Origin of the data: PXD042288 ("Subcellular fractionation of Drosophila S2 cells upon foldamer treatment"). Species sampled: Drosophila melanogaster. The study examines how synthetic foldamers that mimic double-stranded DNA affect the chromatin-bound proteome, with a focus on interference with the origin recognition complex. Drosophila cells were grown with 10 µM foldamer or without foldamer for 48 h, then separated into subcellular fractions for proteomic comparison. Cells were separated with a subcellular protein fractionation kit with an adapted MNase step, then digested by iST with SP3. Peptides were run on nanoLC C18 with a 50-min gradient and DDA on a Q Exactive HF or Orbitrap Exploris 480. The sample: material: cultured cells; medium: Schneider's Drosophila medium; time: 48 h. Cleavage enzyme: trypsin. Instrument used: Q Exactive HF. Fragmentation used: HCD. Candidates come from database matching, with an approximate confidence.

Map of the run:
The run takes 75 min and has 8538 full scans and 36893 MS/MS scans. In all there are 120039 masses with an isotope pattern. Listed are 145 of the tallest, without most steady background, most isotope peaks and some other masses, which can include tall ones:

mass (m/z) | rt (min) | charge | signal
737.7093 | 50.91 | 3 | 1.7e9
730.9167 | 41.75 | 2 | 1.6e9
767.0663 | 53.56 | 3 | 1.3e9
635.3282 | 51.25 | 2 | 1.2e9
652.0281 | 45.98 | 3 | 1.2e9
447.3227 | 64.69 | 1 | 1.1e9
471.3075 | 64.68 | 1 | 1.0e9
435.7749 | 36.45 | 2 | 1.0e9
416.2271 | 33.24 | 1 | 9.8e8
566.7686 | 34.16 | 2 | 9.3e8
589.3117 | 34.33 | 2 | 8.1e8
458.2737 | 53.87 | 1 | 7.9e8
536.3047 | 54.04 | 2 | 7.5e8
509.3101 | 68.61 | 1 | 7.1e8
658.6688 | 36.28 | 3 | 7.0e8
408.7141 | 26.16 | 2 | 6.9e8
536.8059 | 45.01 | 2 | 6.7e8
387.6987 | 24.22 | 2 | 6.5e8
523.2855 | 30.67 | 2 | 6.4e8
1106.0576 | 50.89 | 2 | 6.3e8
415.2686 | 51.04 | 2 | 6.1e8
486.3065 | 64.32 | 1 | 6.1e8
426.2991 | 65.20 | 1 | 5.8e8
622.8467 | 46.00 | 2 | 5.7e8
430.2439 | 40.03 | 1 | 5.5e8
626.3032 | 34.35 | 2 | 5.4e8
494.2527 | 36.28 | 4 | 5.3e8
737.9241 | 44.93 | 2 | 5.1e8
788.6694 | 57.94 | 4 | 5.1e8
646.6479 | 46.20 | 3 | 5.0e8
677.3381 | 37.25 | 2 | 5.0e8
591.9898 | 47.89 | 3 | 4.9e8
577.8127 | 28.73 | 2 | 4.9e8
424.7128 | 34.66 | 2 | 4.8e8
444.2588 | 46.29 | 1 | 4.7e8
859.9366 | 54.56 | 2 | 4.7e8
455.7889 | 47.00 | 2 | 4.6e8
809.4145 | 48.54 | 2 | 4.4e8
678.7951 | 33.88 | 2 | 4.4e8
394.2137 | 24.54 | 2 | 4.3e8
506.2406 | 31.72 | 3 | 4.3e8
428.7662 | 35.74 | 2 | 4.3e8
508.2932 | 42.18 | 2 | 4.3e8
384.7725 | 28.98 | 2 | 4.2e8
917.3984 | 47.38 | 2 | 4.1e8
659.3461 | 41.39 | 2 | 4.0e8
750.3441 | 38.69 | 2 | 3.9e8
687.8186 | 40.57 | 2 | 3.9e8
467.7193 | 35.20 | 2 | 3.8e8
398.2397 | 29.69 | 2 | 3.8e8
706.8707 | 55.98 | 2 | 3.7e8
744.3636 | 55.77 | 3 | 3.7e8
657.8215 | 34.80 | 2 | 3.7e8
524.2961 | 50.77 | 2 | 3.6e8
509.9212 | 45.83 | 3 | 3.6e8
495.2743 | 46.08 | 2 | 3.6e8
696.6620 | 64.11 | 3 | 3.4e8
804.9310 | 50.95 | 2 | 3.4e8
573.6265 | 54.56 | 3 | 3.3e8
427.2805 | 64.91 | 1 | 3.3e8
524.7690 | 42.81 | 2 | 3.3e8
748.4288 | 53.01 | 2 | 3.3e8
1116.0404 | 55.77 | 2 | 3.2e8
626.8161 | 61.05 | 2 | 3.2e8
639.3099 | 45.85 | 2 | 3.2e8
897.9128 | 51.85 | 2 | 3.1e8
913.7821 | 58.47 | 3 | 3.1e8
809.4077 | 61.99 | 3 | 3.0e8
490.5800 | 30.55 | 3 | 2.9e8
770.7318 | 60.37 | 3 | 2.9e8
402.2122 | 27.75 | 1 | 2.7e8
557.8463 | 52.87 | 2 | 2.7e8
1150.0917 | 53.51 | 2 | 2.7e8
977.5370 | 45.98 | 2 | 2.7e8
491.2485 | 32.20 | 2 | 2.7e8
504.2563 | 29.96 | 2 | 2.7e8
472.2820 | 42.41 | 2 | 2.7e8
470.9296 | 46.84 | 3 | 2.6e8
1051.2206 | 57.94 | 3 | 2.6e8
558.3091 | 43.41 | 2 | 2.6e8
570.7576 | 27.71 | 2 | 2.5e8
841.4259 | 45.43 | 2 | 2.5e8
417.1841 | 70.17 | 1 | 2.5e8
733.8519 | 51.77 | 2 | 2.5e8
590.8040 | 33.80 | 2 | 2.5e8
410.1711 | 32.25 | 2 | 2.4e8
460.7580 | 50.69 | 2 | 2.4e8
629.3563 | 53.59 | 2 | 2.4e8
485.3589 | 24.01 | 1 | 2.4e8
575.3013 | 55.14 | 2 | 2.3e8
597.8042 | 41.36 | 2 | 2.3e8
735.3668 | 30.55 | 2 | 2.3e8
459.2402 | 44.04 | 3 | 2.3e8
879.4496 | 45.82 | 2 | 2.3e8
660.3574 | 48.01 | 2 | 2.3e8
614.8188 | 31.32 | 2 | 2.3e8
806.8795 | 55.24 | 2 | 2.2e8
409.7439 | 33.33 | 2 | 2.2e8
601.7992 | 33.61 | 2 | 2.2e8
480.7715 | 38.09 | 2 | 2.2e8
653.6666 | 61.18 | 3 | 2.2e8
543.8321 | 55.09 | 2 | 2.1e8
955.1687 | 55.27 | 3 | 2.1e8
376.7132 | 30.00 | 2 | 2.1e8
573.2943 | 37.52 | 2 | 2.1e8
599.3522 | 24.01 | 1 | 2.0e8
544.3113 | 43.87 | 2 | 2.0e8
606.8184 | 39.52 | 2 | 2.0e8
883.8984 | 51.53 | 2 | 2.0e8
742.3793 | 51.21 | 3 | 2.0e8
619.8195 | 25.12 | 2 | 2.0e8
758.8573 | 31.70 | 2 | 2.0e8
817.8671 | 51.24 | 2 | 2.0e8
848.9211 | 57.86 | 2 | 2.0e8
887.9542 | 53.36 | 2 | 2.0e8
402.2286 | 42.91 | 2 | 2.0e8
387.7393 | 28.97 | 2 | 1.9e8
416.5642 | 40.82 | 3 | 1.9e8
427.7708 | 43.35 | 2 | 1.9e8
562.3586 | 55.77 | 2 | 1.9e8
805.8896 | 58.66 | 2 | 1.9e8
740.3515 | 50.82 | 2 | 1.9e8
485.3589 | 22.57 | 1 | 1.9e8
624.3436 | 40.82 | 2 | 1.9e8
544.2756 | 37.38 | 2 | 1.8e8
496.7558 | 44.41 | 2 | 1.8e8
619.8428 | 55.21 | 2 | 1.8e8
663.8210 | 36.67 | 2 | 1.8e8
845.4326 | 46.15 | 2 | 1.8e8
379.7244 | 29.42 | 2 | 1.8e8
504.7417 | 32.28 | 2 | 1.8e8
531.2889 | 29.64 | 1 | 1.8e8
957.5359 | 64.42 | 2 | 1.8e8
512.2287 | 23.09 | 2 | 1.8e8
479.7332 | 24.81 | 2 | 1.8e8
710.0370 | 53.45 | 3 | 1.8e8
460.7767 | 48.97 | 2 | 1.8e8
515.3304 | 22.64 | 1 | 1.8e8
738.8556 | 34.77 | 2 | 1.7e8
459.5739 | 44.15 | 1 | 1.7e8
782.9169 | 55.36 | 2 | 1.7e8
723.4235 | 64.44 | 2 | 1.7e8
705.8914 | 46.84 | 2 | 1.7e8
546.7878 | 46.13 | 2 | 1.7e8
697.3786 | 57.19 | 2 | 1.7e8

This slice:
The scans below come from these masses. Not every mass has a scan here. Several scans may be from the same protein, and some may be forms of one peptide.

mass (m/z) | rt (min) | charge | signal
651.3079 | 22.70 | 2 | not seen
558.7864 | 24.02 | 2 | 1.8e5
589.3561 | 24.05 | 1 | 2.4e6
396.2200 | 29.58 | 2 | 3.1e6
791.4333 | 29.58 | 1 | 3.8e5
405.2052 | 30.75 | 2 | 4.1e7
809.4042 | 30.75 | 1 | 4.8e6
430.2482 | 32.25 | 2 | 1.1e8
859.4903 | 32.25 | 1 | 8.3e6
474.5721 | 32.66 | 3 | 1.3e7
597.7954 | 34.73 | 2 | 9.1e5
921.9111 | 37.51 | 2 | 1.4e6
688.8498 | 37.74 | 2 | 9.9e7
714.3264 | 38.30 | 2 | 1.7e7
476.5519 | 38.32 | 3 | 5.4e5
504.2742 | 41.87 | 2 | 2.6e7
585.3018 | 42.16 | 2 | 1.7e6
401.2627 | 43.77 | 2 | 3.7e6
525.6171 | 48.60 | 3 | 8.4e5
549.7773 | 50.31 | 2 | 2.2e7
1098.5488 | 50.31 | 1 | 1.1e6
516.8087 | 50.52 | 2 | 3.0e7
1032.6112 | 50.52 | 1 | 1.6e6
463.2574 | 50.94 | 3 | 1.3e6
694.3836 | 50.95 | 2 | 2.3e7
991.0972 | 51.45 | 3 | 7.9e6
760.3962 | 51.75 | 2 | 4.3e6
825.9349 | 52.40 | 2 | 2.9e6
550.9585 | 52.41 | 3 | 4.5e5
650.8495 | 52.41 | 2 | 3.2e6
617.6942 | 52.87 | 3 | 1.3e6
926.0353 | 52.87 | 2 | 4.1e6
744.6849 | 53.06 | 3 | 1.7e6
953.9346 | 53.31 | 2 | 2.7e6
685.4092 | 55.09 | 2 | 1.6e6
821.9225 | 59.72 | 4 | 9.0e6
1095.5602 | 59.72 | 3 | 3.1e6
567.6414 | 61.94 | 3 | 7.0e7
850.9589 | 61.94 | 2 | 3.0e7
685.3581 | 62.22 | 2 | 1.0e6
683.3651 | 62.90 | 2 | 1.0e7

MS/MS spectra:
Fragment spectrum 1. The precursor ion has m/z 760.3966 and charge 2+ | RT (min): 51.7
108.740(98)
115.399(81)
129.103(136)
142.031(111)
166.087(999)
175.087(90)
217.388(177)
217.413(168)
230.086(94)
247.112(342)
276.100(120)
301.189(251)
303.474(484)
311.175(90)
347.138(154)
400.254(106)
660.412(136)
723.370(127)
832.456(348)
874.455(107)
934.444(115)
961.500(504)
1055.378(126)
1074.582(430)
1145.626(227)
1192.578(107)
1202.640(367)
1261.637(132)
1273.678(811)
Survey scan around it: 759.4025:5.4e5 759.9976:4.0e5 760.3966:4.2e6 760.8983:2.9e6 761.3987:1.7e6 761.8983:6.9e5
Labelled peaks:
ion	m/z
y(3)	301.189
y(4)	400.254
y(6)	660.412
y(8)	832.456
y(9)	961.500
y(10)	1074.582
y(11)	1145.626
y(12)	1202.640
y(13)	1273.678
b(2)	247.112
y(1)-H2O	129.103
M[Oxidation]AG internal	276.100
M[Oxidation]AGA internal	347.138
Best hit: VM[Oxidation]AGALEGDIFVGPK
Confidence: 99%
Could also be: none
From: Actin-related protein 1 (Arp1, P45889)

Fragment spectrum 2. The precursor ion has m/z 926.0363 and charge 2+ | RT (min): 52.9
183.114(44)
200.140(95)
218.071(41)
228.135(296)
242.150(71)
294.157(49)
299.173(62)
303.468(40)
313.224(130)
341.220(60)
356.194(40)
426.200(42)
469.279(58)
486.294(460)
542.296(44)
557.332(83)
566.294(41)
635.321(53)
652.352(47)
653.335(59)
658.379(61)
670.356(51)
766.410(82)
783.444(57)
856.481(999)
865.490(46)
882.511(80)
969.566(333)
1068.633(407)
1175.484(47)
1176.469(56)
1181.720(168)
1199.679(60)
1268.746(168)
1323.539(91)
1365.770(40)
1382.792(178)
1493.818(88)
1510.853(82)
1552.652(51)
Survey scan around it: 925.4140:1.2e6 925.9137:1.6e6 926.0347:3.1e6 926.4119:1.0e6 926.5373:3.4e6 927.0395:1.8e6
Labelled peaks:
ion	m/z
y(4)	486.294
y(5)	557.332
y(6)	658.379
y(8)	856.481
y(9)	969.566
y(10)	1068.633
y(11)	1181.720
y(12)	1268.746
y(13)	1382.792
y(14)	1510.853
b(3)	228.135
b(4)	341.220
b(5)	469.279
b(7)	670.356
b(8)	783.444
b(9)	882.511
b(14)	1365.770
y(14)-NH3	1493.818
b(6)-NH3	566.294
b(8)-NH3	766.410
a(3)	200.140
a(4)	313.224
IQ internal	242.150
IQN internal	356.194
Best hit: VGAIQNSIVIPTTAPIEK
Confidence: 99%
Could also be: none
From: Beta-ureidopropionase (pyd3, Q6NP10)

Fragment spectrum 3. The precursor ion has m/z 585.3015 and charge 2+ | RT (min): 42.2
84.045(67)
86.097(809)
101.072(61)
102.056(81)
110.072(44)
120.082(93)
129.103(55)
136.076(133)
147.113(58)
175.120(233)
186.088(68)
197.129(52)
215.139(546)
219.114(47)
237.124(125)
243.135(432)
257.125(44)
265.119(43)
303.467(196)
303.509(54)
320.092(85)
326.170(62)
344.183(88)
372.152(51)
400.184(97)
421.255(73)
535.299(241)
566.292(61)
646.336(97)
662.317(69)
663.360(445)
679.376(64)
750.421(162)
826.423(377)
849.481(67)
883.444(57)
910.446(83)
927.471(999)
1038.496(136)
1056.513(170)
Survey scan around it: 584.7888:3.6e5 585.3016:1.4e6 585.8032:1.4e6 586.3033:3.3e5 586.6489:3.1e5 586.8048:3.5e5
Labelled peaks:
ion	m/z
y(1)	175.120
y(3)	421.255
y(4)	535.299
y(5)	663.360
y(6)	826.423
y(7)	927.471
y(8)	1056.513
b(2)	243.135
b(3)	344.183
y(5)-NH3	646.336
y(7)-NH3	910.446
y(8)-H2O	1038.496
b(3)-H2O	326.170
a(2)	215.139
TY-CO internal	237.124
TY internal	265.119
imm E-H2O	84.045
imm L/I	86.097
imm Q	101.072
imm E	102.056
imm F	120.082
imm Y	136.076
Best hit: LETYQNFVR
Confidence: 99%
Could also be: none
From: Tyrosine-protein phosphatase non-receptor type 61F (Ptp61F, Q9W0G1)

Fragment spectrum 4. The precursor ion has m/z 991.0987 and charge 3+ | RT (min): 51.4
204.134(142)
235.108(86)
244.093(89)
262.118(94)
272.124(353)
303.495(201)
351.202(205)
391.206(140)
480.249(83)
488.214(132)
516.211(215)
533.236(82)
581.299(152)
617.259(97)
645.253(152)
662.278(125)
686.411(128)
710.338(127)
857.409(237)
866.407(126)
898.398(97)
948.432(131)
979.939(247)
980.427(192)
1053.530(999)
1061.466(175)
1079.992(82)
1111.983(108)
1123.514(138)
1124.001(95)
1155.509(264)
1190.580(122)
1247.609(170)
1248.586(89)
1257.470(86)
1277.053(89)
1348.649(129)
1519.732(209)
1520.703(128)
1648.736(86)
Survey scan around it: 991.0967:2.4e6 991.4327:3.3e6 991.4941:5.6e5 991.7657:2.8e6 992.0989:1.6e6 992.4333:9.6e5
Labelled peaks:
ion	m/z
y(2)	204.134
y(3)	351.202
y(4)	480.249
y(5)	581.299
y(6)	710.338
y(7)	857.409
y(9)	1053.530
y(10)	1190.580
y(11)	1247.609
y(12)	1348.649
y(14)	1519.732
y(15)	1648.736
y(16)^2	898.398
y(17)^2	979.939
y(18)^2	1061.466
y(19)^2	1111.983
y(20)^2	1155.509
y(22)^2	1277.053
b(3)	272.124
b(5)	533.236
b(6)	662.278
y(16)-CH4SO^2	866.407
y(19)-CH4SO^2	1079.992
y(20)-CH4SO^2	1123.514
b(5)-NH3	516.211
b(6)-NH3	645.253
NE internal	244.093
FN internal	262.118
Best hit: VGDFNESTYYM[Oxidation]EGNTGHPVFETEFGK
Confidence: 99%
Could also be: none
From: Beta-ureidopropionase (pyd3, Q6NP10)

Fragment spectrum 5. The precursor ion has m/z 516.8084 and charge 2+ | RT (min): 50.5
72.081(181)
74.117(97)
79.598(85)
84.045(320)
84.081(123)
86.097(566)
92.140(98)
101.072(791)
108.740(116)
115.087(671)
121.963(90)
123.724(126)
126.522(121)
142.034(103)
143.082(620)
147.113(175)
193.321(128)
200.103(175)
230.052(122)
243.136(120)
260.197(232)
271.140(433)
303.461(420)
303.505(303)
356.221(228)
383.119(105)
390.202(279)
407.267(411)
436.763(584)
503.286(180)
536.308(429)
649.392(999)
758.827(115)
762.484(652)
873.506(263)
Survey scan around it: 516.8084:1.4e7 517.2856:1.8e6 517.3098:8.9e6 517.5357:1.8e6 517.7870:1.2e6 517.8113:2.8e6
Labelled peaks:
ion	m/z
y(1)	147.113
y(2)	260.197
y(3)	407.267
y(4)	536.308
y(5)	649.392
b(2)	143.082
b(3)	271.140
y(7)-NH3	873.506
y(7)-H2O^2	436.763
a(2)	115.087
AQ internal	200.103
IE internal	243.136
IIE internal	356.221
IEF internal	390.202
IIEF internal	503.286
imm E-H2O	84.045
imm K-NH3	84.081
imm L/I	86.097
imm Q	101.072
Best hit: AAQIIEFIK
Confidence: 99%
Could also be: none
From: FI01423p (GstE3, A1ZB68)

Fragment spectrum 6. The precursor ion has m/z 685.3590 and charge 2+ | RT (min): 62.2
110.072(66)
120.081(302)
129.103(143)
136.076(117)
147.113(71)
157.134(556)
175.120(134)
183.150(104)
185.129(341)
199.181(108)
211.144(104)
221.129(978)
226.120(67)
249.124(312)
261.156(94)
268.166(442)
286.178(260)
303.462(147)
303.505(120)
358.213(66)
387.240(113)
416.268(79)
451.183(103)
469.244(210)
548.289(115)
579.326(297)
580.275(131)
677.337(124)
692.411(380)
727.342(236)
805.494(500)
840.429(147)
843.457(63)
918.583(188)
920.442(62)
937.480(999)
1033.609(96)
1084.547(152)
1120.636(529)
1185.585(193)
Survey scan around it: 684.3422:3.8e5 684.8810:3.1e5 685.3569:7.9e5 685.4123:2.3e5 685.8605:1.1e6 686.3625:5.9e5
Labelled peaks:
ion	m/z
y(1)	147.113
y(2)	261.156
y(4)	580.275
y(5)	727.342
y(6)	840.429
y(7)	937.480
y(7)^2	469.244
y(8)	1084.547
y(9)	1185.585
b(2)	185.129
b(3)	286.178
y(1)-H2O	129.103
b(3)-H2O	268.166
a(2)	157.134
PL-CO internal	183.150
PL internal	211.144
TF-CO internal	221.129
TF internal	249.124
FPL internal	358.213
PLFW[Trp->Kynurenin] internal	548.289
imm F	120.081
Best hit: AITFPLFW[Trp->Kynurenin]ENK
Confidence: 90%
Could also be: none
From: FI01423p (GstE3, A1ZB68)

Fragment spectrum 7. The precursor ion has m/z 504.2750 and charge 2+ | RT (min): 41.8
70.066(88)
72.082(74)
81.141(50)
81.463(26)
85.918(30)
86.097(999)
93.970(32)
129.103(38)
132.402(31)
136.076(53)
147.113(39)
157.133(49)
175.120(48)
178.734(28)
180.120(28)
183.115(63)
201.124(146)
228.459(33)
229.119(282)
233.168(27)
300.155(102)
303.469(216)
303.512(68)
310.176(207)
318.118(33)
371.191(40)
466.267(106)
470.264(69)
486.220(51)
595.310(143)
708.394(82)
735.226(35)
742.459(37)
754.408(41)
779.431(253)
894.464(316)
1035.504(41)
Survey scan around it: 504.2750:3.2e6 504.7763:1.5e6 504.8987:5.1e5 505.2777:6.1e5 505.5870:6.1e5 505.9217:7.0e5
Labelled peaks:
ion	m/z
y(1)	147.113
y(2)	310.176
y(4)	466.267
y(5)	595.310
y(6)	708.394
y(7)	779.431
y(8)	894.464
b(2)	229.119
b(3)	300.155
y(1)-H2O	129.103
a(2)	201.124
ALEG internal	371.191
imm V	72.082
imm L/I	86.097
imm Y	136.076
Best hit: IDALEGVYK
Confidence: 99%
Could also be: none
From: FI01423p (GstE3, A1ZB68)

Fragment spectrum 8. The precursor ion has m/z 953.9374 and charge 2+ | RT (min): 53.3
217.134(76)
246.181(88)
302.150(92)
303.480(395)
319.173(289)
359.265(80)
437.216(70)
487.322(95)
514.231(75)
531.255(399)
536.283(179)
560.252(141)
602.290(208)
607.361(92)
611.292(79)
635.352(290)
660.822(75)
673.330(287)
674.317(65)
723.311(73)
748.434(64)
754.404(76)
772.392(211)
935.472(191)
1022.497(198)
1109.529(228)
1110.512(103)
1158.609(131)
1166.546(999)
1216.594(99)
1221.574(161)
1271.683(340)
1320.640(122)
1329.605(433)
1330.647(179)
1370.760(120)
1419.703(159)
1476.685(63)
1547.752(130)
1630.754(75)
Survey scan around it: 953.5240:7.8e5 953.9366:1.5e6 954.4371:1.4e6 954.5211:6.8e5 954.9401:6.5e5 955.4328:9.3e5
Labelled peaks:
ion	m/z
y(3)	319.173
y(5)	531.255
y(6)	602.290
y(7)	673.330
y(8)	772.392
y(9)	935.472
y(10)	1022.497
y(11)	1109.529
y(12)	1166.546
y(13)	1329.605
y(14)	1476.685
y(16)	1630.754
y(3)-NH3	302.150
y(5)-NH3	514.231
b(5)-H2O	560.252
b(6)-H2O	723.311
Best hit: EFGPFYGSSYVAAPDGSR
Confidence: 99%
Could also be: none
From: Beta-ureidopropionase (pyd3, Q6NP10)

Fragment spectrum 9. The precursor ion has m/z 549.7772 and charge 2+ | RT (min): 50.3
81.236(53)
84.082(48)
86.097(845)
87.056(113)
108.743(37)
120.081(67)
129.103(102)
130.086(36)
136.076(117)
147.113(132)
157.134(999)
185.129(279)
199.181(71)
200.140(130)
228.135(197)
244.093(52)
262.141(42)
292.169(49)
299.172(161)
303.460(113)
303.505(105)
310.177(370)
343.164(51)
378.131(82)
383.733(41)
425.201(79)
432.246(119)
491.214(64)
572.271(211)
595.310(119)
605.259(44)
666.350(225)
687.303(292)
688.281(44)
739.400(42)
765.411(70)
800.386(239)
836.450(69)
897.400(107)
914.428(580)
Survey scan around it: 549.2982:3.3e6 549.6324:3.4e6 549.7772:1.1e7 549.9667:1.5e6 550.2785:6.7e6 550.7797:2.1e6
Labelled peaks:
ion	m/z
y(1)	147.113
y(2)	310.177
y(3)	425.201
y(4)	572.271
y(5)	687.303
y(6)	800.386
y(7)	914.428
b(2)	185.129
b(3)	299.172
y(1)-H2O	129.103
y(1)-NH3	130.086
y(2)-H2O	292.169
y(7)-NH3	897.400
a(2)	157.134
LN-CO internal	200.140
LN internal	228.135
NLD internal	343.164
DFD internal	378.131
LDFD internal	491.214
imm K-NH3	84.082
imm L/I	86.097
imm N	87.056
imm F	120.081
imm Y	136.076
Best hit: ALNLDFDYK
Confidence: 99%
Could also be: none
From: FI01423p (GstE3, A1ZB68)

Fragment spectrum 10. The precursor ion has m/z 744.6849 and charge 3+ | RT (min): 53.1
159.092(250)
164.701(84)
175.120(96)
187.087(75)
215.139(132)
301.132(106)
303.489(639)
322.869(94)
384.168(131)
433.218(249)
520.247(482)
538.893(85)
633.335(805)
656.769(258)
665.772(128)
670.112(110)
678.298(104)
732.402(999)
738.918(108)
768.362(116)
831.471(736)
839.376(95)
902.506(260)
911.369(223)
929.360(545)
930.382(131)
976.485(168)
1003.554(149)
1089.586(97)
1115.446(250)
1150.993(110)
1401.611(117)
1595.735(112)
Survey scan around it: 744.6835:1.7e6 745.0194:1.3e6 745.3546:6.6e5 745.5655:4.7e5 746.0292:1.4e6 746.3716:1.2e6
Labelled peaks:
ion	m/z
y(1)	175.120
y(4)	433.218
y(5)	520.247
y(6)	633.335
y(7)	732.402
y(8)	831.471
y(9)	902.506
y(10)	1003.554
b(8)	929.360
b(9)	1115.446
b(11)^2	665.772
y(18)-H2O^2	976.485
b(11)-H2O^2	656.769
TI internal	215.139
WN internal	301.132
imm W	159.092
Best hit: DM[Oxidation]EHGETIWNTAVVISNSGR
Confidence: 99%
Could also be: none
From: Beta-ureidopropionase (pyd3, Q6NP10)

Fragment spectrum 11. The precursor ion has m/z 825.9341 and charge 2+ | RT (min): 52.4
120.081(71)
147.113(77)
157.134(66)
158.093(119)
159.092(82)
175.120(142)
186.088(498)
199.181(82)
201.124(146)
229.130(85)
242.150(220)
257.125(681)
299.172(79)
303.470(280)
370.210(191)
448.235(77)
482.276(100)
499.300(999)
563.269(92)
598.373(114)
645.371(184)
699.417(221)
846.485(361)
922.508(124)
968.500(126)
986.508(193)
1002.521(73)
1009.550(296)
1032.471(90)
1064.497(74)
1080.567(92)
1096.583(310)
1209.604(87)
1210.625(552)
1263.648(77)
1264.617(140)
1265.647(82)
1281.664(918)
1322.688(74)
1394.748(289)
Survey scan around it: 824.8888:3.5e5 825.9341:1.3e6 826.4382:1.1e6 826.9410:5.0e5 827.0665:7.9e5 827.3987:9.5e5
Labelled peaks:
ion	m/z
y(1)	175.120
y(4)	499.300
y(5)	598.373
y(6)	699.417
y(7)	846.485
y(8)	1009.550
y(9)	1096.583
y(10)	1210.625
y(11)	1281.664
y(12)	1394.748
b(2)	186.088
b(3)	257.125
b(4)	370.210
y(4)-NH3	482.276
y(11)-H2O	1263.648
a(2)	158.093
a(3)	229.130
TV internal	201.124
IAN internal	299.172
imm F	120.081
Best hit: NAAIANSYFTVPINR
Confidence: 99%
Could also be: none
From: Beta-ureidopropionase (pyd3, Q6NP10)

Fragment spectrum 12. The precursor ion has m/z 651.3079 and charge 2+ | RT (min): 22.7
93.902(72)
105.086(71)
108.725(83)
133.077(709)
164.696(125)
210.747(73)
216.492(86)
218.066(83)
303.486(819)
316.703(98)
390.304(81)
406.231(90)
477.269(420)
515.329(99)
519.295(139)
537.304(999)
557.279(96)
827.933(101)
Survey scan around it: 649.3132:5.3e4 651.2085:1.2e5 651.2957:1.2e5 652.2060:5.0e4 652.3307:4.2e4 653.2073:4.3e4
Labelled peaks: nothing assigned
Best hit: no confident match

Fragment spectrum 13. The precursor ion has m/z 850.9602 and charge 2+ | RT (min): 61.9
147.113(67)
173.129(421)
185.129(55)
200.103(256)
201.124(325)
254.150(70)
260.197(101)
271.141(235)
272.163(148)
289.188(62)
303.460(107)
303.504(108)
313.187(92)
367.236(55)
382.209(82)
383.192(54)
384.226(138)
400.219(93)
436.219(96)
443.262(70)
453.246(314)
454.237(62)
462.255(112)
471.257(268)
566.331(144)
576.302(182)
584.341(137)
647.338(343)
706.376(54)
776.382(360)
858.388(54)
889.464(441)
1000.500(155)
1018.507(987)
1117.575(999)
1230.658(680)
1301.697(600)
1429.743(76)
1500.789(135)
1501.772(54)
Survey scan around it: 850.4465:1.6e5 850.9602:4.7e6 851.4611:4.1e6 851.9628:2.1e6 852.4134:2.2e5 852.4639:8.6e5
Labelled peaks:
ion	m/z
y(1)	147.113
y(2)	260.197
y(4)	462.255
y(5)	576.302
y(6)	647.338
y(7)	776.382
y(8)	889.464
y(9)	1018.507
y(10)	1117.575
y(11)	1230.658
y(12)	1301.697
y(13)	1429.743
y(14)	1500.789
b(2)	201.124
b(3)	272.163
b(4)	400.219
b(5)	471.257
b(6)	584.341
y(9)-H2O	1000.500
y(13)-H2O^2	706.376
b(3)-H2O	254.150
b(4)-H2O	382.209
b(4)-NH3	383.192
b(5)-H2O	453.246
b(6)-H2O	566.331
a(2)	173.129
a(5)	443.262
IA internal	185.129
AQ internal	200.103
AQA internal	271.141
IAQ internal	313.187
IAQA internal	384.226
Best hit: SIAQALVELEANSDLK
Confidence: 99%
Could also be: none
From: Small ribosomal subunit protein eS7 (RpS7, Q9VA91)

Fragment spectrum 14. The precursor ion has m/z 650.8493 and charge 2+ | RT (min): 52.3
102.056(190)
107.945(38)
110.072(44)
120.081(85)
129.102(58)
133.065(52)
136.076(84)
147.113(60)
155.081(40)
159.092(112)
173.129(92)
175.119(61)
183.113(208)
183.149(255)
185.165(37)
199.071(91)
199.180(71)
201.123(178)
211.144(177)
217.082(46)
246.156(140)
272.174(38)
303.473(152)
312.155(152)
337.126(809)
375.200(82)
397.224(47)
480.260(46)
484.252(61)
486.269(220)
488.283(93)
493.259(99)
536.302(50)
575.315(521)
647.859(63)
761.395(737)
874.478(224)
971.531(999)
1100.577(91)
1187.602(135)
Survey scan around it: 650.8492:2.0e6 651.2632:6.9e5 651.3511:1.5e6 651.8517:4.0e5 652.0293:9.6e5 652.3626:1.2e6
Labelled peaks:
ion	m/z
y(1)	175.119
y(2)	246.156
y(3)	375.200
y(4)	488.283
y(5)	575.315
y(6)	761.395
y(7)	874.478
y(8)	971.531
y(8)^2	486.269
y(9)	1100.577
y(10)	1187.602
b(2)	201.123
b(2)-H2O	183.113
b(3)-H2O	312.155
a(2)	173.129
PL-CO internal	183.149
SE-H2O internal	199.071
PL internal	211.144
SE internal	217.082
PLW internal	397.224
PLWS internal	484.252
imm E	102.056
imm W	159.092
Best hit: LSEPLWSIEAR
Confidence: 99%
Could also be: none
From: Beta-ureidopropionase (pyd3, Q6NP10)

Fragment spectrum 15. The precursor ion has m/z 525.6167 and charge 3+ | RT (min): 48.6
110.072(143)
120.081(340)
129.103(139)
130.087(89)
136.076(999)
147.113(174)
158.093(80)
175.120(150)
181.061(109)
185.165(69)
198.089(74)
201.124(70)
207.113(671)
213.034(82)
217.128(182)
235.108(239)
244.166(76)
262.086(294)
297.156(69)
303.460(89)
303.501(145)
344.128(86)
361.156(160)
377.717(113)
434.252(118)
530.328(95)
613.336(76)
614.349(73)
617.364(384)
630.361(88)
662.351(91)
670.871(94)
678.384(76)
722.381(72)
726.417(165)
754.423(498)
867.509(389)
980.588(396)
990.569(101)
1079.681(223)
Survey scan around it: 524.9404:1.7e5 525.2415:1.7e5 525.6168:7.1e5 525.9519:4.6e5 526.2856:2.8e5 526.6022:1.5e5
Labelled peaks:
ion	m/z
y(1)	175.120
y(4)	530.328
y(5)	617.364
y(6)	754.423
y(6)^2	377.717
y(7)	867.509
y(7)^2	434.252
y(8)	980.588
y(11)^2	670.871
b(2)	235.108
y(1)-NH3	158.093
y(11)-NH3^2	662.351
a(2)	207.113
SI internal	201.124
NM[Oxidation] internal	262.086
NM[Oxidation]V internal	361.156
imm H	110.072
imm Y	136.076
Best hit: AYNM[Oxidation]VIIHSILER
Confidence: 99%
Could also be: none
From: Beta-ureidopropionase (pyd3, Q6NP10)

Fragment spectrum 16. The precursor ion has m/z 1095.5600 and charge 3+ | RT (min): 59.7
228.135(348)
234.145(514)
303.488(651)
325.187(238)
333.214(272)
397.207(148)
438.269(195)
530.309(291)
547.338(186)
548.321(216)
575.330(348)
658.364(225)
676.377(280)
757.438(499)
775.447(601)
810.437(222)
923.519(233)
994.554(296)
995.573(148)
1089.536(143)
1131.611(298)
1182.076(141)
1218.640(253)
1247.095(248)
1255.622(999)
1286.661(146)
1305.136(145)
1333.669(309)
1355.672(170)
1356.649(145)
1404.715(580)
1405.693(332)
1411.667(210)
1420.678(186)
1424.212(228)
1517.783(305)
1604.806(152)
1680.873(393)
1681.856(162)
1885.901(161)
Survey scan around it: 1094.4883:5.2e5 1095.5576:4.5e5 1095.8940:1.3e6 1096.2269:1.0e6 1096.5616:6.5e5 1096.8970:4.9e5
Labelled peaks:
ion	m/z
y(2)	234.145
y(3)	333.214
y(7)	810.437
y(8)	923.519
y(9)	994.554
y(10)	1131.611
y(11)	1218.640
y(12)	1333.669
y(13)	1404.715
y(14)	1517.783
y(15)	1680.873
y(23)^2	1255.622
y(24)^2	1305.136
y(25)^2	1355.672
y(26)^2	1424.212
b(2)	228.135
b(3)	325.187
b(4)	438.269
b(5)	575.330
b(6)	676.377
b(7)	775.447
b(12)	1286.661
b(15)	1604.806
y(7)-NH3^2	397.207
y(23)-NH3^2	1247.095
b(6)-H2O	658.364
b(7)-H2O	757.438
b(26)-NH3^2	1411.667
a(5)	547.338
precursor-H2O^3	1089.536
PLHTV internal	548.321
Best hit: INPLHTVPALDDNGFYLADSHAINSYLVSK
Confidence: 99%
Could also be: none
From: FI01423p (GstE3, A1ZB68)

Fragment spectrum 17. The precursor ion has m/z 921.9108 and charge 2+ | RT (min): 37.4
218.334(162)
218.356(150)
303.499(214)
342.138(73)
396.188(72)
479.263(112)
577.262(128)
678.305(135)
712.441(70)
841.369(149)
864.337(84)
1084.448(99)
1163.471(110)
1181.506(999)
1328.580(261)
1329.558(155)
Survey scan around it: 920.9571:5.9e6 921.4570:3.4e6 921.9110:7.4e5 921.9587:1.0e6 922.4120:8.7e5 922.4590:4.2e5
Labelled peaks:
ion	m/z
y(6)	577.262
y(7)	678.305
y(8)	841.369
y(10)	1084.448
y(11)	1181.506
y(12)	1328.580
Best hit: VGTEQFPNEYTSGDGNK
Confidence: 90%
Could also be: none
From: Beta-ureidopropionase (pyd3, Q6NP10)

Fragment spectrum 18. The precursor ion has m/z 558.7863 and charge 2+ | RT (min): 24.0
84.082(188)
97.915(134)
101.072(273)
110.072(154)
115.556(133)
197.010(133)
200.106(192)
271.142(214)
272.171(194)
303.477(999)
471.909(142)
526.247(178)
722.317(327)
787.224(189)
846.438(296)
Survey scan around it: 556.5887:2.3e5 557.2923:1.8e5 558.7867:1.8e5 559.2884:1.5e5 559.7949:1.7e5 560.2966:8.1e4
Labelled peaks:
ion	m/z
y(9)	846.438
b(3)	271.142
imm K-NH3	84.082
imm Q	101.072
Best hit: AAQANGAESIGK
Confidence: 50%
Could also be: none
From: Tyrosine-protein phosphatase non-receptor type 61F (Ptp61F, Q9W0G1), if the peptide is right

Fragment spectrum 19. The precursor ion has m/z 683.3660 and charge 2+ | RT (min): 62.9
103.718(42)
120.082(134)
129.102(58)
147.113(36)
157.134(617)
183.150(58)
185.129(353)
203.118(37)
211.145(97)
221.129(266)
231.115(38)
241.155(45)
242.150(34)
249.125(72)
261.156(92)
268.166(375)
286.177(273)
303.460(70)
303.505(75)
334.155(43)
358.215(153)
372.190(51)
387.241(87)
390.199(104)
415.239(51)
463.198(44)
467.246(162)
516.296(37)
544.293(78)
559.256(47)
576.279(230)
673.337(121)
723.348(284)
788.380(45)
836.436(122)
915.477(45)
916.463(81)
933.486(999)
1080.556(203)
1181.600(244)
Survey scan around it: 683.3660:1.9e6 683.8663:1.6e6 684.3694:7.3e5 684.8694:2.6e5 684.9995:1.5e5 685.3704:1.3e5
Relative to scan 6, this peptide measures about 3.99 Da lighter. Recurring here: that scan's b(2), b(3), y(1) and y(2). Moved by the same mass, divided by the ion's charge: that scan's y(4) to 576.279, y(5) to 723.348, y(6) to 836.436, y(7) to 933.486, y(7)^2 to 467.246.
Labelled peaks:
ion	m/z
y(1)	147.113
y(2)	261.156
y(3)	390.199
y(4)	576.279
y(5)	723.348
y(6)	836.436
y(7)	933.486
y(7)^2	467.246
y(8)	1080.556
y(9)	1181.600
b(2)	185.129
b(3)	286.177
y(1)-H2O	129.102
y(3)-H2O	372.190
y(4)-NH3	559.256
y(7)-H2O	915.477
y(7)-NH3	916.463
b(3)-H2O	268.166
b(4)-H2O	415.239
a(2)	157.134
PL-CO internal	183.150
PL internal	211.145
TF-CO internal	221.129
TF-H2O internal	231.115
TF internal	249.125
FW internal	334.155
FPL internal	358.215
FWE internal	463.198
PLFW internal	544.293
PLFWE internal	673.337
imm F	120.082
Best hit: AITFPLFWENK
Confidence: 99%
Could also be: none
From: FI01423p (GstE3, A1ZB68)

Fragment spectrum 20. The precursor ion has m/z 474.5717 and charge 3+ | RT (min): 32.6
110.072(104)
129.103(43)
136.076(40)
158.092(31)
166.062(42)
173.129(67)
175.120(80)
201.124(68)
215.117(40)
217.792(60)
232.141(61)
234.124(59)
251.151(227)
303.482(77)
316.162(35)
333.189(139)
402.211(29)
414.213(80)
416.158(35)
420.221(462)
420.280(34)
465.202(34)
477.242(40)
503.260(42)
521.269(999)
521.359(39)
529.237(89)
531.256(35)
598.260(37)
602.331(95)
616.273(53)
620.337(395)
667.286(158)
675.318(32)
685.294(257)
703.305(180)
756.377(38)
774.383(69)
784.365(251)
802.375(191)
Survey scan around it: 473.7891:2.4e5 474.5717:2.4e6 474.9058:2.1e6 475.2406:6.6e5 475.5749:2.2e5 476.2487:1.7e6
Labelled peaks:
ion	m/z
y(1)	175.120
y(2)	232.141
y(3)	333.189
y(4)	420.221
y(5)	521.269
y(6)	620.337
b(2)	251.151
b(3)	414.213
b(4)	529.237
b(5)	616.273
b(6)	703.305
b(7)	802.375
y(1)-NH3	158.092
y(2)-NH3	215.117
y(3)-NH3	316.162
y(4)-H2O	402.211
y(5)-H2O	503.260
y(6)-H2O	602.331
b(5)-H2O	598.260
b(6)-H2O	685.294
b(7)-H2O	784.365
a(7)	774.383
VT-CO internal	173.129
VT internal	201.124
HYD internal	416.158
imm H	110.072
imm Y	136.076
Best hit: LHYDSSVVTSTGR
Confidence: 99%
Could also be: none
From: FI01423p (GstE3, A1ZB68)

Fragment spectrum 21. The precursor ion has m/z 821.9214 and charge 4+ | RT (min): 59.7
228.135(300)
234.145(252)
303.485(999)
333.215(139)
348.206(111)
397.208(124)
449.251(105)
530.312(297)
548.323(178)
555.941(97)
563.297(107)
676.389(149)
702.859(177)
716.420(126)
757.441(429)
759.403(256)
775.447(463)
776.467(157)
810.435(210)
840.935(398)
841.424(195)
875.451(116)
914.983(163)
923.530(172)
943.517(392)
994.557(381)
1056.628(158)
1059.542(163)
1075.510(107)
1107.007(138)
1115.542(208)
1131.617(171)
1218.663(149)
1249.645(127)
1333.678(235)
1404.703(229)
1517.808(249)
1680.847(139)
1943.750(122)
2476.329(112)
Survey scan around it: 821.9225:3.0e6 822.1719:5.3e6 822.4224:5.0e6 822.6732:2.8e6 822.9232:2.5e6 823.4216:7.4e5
Same neutral mass as scan 16, at another charge and at about the same time. The peaks in common include that scan's y(8), y(9), y(10), y(11), y(12), y(13), y(14) and y(15).
Labelled peaks:
ion	m/z
y(2)	234.145
y(3)	333.215
y(7)	810.435
y(8)	923.530
y(9)	994.557
y(10)	1131.617
y(11)	1218.663
y(12)	1333.678
y(13)	1404.703
y(13)^2	702.859
y(14)	1517.808
y(14)^2	759.403
y(15)	1680.847
y(15)^2	840.935
b(2)	228.135
b(6)	676.389
b(7)	775.447
b(10)	1056.628
y(7)-NH3^2	397.208
b(7)-H2O	757.441
b(16)-H2O^2	875.451
PLH internal	348.206
PLHT internal	449.251
PLHTV internal	548.323
Best hit: INPLHTVPALDDNGFYLADSHAINSYLVSK
Confidence: 99%
Could also be: none
From: FI01423p (GstE3, A1ZB68)

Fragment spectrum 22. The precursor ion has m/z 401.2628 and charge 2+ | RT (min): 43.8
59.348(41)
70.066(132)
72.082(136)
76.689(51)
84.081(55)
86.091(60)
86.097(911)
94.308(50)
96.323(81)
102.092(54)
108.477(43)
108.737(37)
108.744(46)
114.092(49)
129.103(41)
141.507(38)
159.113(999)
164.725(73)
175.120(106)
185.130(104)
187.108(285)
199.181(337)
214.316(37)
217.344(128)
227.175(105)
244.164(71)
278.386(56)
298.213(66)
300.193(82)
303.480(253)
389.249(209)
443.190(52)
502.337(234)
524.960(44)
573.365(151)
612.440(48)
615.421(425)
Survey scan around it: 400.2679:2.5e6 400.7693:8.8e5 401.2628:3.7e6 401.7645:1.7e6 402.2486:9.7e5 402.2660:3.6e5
Labelled peaks:
ion	m/z
y(1)	175.120
y(3)	389.249
y(4)	502.337
y(5)	615.421
b(2)	187.108
b(3)	300.193
a(2)	159.113
LL-CO internal	199.181
LL internal	227.175
imm V	72.082
imm L/I	86.097
Best hit: SVLLTLR
Confidence: 95%
Could also be: none
From: FI01423p (GstE3, A1ZB68)

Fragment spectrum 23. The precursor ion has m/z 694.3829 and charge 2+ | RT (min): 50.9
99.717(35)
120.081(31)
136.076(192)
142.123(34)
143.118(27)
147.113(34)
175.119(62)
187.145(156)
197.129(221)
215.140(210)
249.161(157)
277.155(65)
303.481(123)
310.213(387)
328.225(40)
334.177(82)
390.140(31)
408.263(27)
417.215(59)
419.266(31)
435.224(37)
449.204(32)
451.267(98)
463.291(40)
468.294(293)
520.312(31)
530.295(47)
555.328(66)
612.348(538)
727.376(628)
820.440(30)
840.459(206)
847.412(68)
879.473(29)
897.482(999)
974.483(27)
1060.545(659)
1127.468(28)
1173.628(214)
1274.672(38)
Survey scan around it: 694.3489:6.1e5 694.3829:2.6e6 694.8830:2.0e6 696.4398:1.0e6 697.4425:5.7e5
Labelled peaks:
ion	m/z
y(1)	175.119
y(4)	468.294
y(5)	555.328
y(6)	612.348
y(7)	727.376
y(8)	840.459
y(9)	897.482
y(10)	1060.545
y(11)	1173.628
y(12)	1274.672
b(2)	215.140
b(3)	328.225
y(4)-NH3	451.267
y(9)-H2O	879.473
b(2)-H2O	197.129
b(3)-H2O	310.213
b(5)-H2O	530.295
a(2)	187.145
LY-CO internal	249.161
LY internal	277.155
LYG internal	334.177
TLYG internal	435.224
YGID internal	449.204
imm Y	136.076
Best hit: LTLYGIDGSPPVR
Confidence: 99%
Could also be: none
From: FI01423p (GstE3, A1ZB68)

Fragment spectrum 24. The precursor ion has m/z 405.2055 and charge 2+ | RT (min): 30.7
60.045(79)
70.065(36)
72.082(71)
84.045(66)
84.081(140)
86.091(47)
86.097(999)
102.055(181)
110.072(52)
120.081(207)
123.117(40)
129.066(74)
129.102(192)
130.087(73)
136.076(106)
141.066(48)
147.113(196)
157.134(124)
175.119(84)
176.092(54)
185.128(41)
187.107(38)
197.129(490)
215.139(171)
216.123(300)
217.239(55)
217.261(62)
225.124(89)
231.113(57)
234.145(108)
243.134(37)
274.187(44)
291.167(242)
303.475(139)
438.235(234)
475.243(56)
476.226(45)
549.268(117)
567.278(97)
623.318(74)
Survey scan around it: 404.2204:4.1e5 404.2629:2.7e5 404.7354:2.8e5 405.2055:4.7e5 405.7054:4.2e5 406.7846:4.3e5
Labelled peaks:
ion	m/z
y(1)	147.113
y(2)	234.145
y(3)	291.167
y(4)	438.235
y(5)	567.278
b(2)	243.134
y(1)-H2O	129.102
y(1)-NH3	130.087
y(5)-H2O	549.268
b(2)-H2O	225.124
a(1)	102.055
a(2)	215.139
imm S	60.045
imm E-H2O	84.045
imm K-NH3	84.081
imm L/I	86.097
imm F	120.081
Best hit: EIEFGSK
Confidence: 99%
Could also be: none
From: Small ribosomal subunit protein eS7 (RpS7, Q9VA91)

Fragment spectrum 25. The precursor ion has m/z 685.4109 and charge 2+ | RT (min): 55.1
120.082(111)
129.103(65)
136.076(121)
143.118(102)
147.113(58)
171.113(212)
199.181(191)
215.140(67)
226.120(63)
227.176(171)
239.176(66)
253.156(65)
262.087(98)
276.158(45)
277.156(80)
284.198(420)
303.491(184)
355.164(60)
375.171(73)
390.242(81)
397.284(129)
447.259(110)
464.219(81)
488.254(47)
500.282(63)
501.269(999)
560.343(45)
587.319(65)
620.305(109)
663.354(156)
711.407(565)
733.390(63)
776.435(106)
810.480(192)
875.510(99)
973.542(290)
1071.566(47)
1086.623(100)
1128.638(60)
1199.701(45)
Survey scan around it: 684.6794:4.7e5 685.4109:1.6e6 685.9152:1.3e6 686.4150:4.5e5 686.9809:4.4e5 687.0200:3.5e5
Labelled peaks:
ion	m/z
y(1)	147.113
y(2)	276.158
y(4)	501.269
y(6)	711.407
y(7)	810.480
y(8)	973.542
y(9)	1086.623
y(10)	1199.701
b(2)	171.113
b(3)	284.198
b(4)	397.284
b(5)	560.343
y(1)-H2O	129.103
a(2)	143.118
II-CO internal	199.181
PQ internal	226.120
II internal	227.176
IY internal	277.156
PQQ[Deamidated] internal	355.164
IIY internal	390.242
imm Y	136.076
Best hit: AVIIYVPIPQQ[Deamidated]K
Confidence: 95%
Could also be: none
From: Small ribosomal subunit protein eS7 (RpS7, Q9VA91)

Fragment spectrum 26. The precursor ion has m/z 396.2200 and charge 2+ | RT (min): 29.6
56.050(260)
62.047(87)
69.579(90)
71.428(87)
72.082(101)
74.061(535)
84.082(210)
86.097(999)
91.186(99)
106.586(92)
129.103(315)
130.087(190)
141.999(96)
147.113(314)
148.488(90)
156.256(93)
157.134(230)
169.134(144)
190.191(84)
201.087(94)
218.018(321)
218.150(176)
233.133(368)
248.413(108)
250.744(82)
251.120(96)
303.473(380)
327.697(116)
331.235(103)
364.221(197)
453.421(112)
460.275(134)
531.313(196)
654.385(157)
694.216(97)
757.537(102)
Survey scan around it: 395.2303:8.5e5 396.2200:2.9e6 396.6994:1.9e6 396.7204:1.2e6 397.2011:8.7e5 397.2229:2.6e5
Labelled peaks:
ion	m/z
y(1)	147.113
y(2)	218.150
y(3)	331.235
y(4)	460.275
y(5)	531.313
y(1)-H2O	129.103
y(1)-NH3	130.087
a(2)	233.133
precursor-CH4SO^2	364.221
imm K-NH3	84.082
imm L/I	86.097
Best hit: M[Oxidation]LAELAK
Confidence: 99%
Could also be: none
From: Beta-ureidopropionase (pyd3, Q6NP10)

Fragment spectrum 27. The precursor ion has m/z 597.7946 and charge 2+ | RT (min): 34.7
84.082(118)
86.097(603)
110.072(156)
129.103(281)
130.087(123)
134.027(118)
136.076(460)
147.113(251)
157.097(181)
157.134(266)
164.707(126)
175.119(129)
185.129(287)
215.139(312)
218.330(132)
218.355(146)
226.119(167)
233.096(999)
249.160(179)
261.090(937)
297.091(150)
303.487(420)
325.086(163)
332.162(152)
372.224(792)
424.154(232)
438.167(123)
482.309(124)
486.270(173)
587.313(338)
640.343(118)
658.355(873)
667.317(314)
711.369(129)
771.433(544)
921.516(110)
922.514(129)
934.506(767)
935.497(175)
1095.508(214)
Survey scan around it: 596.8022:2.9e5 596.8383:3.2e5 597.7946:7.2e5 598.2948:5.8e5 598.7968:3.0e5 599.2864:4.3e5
Labelled peaks:
ion	m/z
y(1)	147.113
y(3)	372.224
y(4)	486.270
y(5)	587.313
y(6)	658.355
y(7)	771.433
y(8)	934.506
y(9)	1095.508
b(2)	261.090
b(3)	424.154
y(1)-H2O	129.103
y(1)-NH3	130.087
y(6)-H2O	640.343
a(2)	233.096
LA-CO internal	157.134
LA internal	185.129
PQ internal	226.119
C[+58.0055]Y-CO internal	297.091
C[+58.0055]Y internal	325.086
C[+58.0055]YL internal	438.167
imm K-NH3	84.082
imm L/I	86.097
imm Y	136.076
Best hit: VC[+58.0055]YLATNPQK
Confidence: 90%
Could also be: none
From: Actin-related protein 1 (Arp1, P45889)

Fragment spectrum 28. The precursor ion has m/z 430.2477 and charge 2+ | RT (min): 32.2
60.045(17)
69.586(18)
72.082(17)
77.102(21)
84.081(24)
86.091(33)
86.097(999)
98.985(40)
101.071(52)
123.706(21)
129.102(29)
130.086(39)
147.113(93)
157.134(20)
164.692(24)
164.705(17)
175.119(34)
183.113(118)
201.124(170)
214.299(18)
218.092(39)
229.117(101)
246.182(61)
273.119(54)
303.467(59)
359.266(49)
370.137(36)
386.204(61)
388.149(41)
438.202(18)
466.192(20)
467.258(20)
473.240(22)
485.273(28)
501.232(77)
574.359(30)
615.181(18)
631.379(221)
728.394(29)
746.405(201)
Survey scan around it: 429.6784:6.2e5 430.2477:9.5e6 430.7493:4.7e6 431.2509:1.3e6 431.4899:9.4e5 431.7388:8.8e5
Labelled peaks:
ion	m/z
y(1)	147.113
y(2)	246.182
y(3)	359.266
y(5)	574.359
y(6)	631.379
y(7)	746.405
b(2)	229.117
b(5)	501.232
y(1)-H2O	129.102
y(1)-NH3	130.086
y(7)-H2O	728.394
a(2)	201.124
a(5)	473.240
GSQ internal	273.119
GSQL internal	386.204
DGSQ internal	388.149
imm S	60.045
imm V	72.082
imm K-NH3	84.081
imm L/I	86.097
imm Q	101.071
Best hit: LDGSQLVK
Confidence: 99%
Could also be: none
From: Small ribosomal subunit protein eS7 (RpS7, Q9VA91)

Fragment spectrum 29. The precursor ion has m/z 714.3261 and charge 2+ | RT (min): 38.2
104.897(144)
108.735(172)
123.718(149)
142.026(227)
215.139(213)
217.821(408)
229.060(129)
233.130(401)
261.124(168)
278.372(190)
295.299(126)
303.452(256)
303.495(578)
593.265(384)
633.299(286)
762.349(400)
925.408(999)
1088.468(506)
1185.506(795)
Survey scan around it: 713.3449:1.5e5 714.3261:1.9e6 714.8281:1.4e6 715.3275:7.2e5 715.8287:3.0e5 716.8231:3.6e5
Labelled peaks:
ion	m/z
y(6)	633.299
y(7)	762.349
y(8)	925.408
y(9)	1088.468
y(10)^2	593.265
a(2)	215.139
PY-CO internal	233.130
PY internal	261.124
Best hit: ELPYYEEANGSR
Confidence: 90%
Could also be: none
From: FI01423p (GstE3, A1ZB68)

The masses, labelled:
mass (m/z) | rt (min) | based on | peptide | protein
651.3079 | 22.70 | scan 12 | unknown | -
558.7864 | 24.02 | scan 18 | AAQANGAESIGK (uncertain) | Ptp61F, if the peptide is right
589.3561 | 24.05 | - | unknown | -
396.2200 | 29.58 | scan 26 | M[Oxidation]LAELAK | pyd3
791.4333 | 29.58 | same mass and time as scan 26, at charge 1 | M[Oxidation]LAELAK | pyd3
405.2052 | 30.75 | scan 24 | EIEFGSK | RpS7
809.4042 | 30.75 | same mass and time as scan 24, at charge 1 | EIEFGSK | RpS7
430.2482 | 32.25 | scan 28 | LDGSQLVK | RpS7
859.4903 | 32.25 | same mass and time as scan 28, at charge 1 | LDGSQLVK | RpS7
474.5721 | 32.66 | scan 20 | LHYDSSVVTSTGR | GstE3
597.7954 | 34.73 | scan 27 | VC[+58.0055]YLATNPQK | Arp1
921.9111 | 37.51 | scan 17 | VGTEQFPNEYTSGDGNK | pyd3
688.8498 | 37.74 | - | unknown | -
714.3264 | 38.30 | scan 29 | ELPYYEEANGSR | GstE3
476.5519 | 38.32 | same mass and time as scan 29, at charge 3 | ELPYYEEANGSR | GstE3
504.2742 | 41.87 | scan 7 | IDALEGVYK | GstE3
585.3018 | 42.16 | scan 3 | LETYQNFVR | Ptp61F
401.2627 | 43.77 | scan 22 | SVLLTLR | GstE3
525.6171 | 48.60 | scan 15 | AYNM[Oxidation]VIIHSILER | pyd3
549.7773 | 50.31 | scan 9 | ALNLDFDYK | GstE3
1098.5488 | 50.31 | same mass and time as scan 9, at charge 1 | ALNLDFDYK | GstE3
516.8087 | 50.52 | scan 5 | AAQIIEFIK | GstE3
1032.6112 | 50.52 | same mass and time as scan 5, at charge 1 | AAQIIEFIK | GstE3
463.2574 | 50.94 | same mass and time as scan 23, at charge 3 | LTLYGIDGSPPVR | GstE3
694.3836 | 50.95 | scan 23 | LTLYGIDGSPPVR | GstE3
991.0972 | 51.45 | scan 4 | VGDFNESTYYM[Oxidation]EGNTGHPVFETEFGK | pyd3
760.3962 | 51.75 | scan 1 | VM[Oxidation]AGALEGDIFVGPK | Arp1
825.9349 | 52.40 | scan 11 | NAAIANSYFTVPINR | pyd3
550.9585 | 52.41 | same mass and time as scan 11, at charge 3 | NAAIANSYFTVPINR | pyd3
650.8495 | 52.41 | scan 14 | LSEPLWSIEAR | pyd3
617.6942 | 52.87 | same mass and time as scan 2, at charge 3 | VGAIQNSIVIPTTAPIEK | pyd3
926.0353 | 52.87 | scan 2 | VGAIQNSIVIPTTAPIEK | pyd3
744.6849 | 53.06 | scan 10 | DM[Oxidation]EHGETIWNTAVVISNSGR | pyd3
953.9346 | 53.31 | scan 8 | EFGPFYGSSYVAAPDGSR | pyd3
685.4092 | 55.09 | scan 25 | AVIIYVPIPQQ[Deamidated]K | RpS7
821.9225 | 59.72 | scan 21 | INPLHTVPALDDNGFYLADSHAINSYLVSK | GstE3
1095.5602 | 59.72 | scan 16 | INPLHTVPALDDNGFYLADSHAINSYLVSK | GstE3
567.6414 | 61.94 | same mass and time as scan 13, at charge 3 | SIAQALVELEANSDLK | RpS7
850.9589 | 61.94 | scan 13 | SIAQALVELEANSDLK | RpS7
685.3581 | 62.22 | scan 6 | AITFPLFW[Trp->Kynurenin]ENK | GstE3
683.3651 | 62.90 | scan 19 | AITFPLFWENK | GstE3

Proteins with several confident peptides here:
- Scans 1 and 27: 2 peptides of Actin-related protein 1 (Arp1, P45889). These scans cover residues 47-61 and 221-230 of its 376 residues.
- Scans 2, 4, 8, 10, 11, 14, 15, 17 and 26: 9 peptides of Beta-ureidopropionase (pyd3, Q6NP10). These scans cover residues 97-114, 173-212, 225-250, 286-328 and 332-349 of its 408 residues.
- Scans 5, 6, 7, 9, 16, 19, 20, 21, 22, 23 and 29: 9 peptides of FI01423p (GstE3, A1ZB68). These scans cover residues 4-32, 49-78, 100-123, 131-139 and 193-213 of its 220 residues.
- Scans 13, 24, 25 and 28: 4 peptides of Small ribosomal subunit protein eS7 (RpS7, Q9VA91). These scans cover residues 21-36, 49-55, 57-68 and 146-153 of its 194 residues.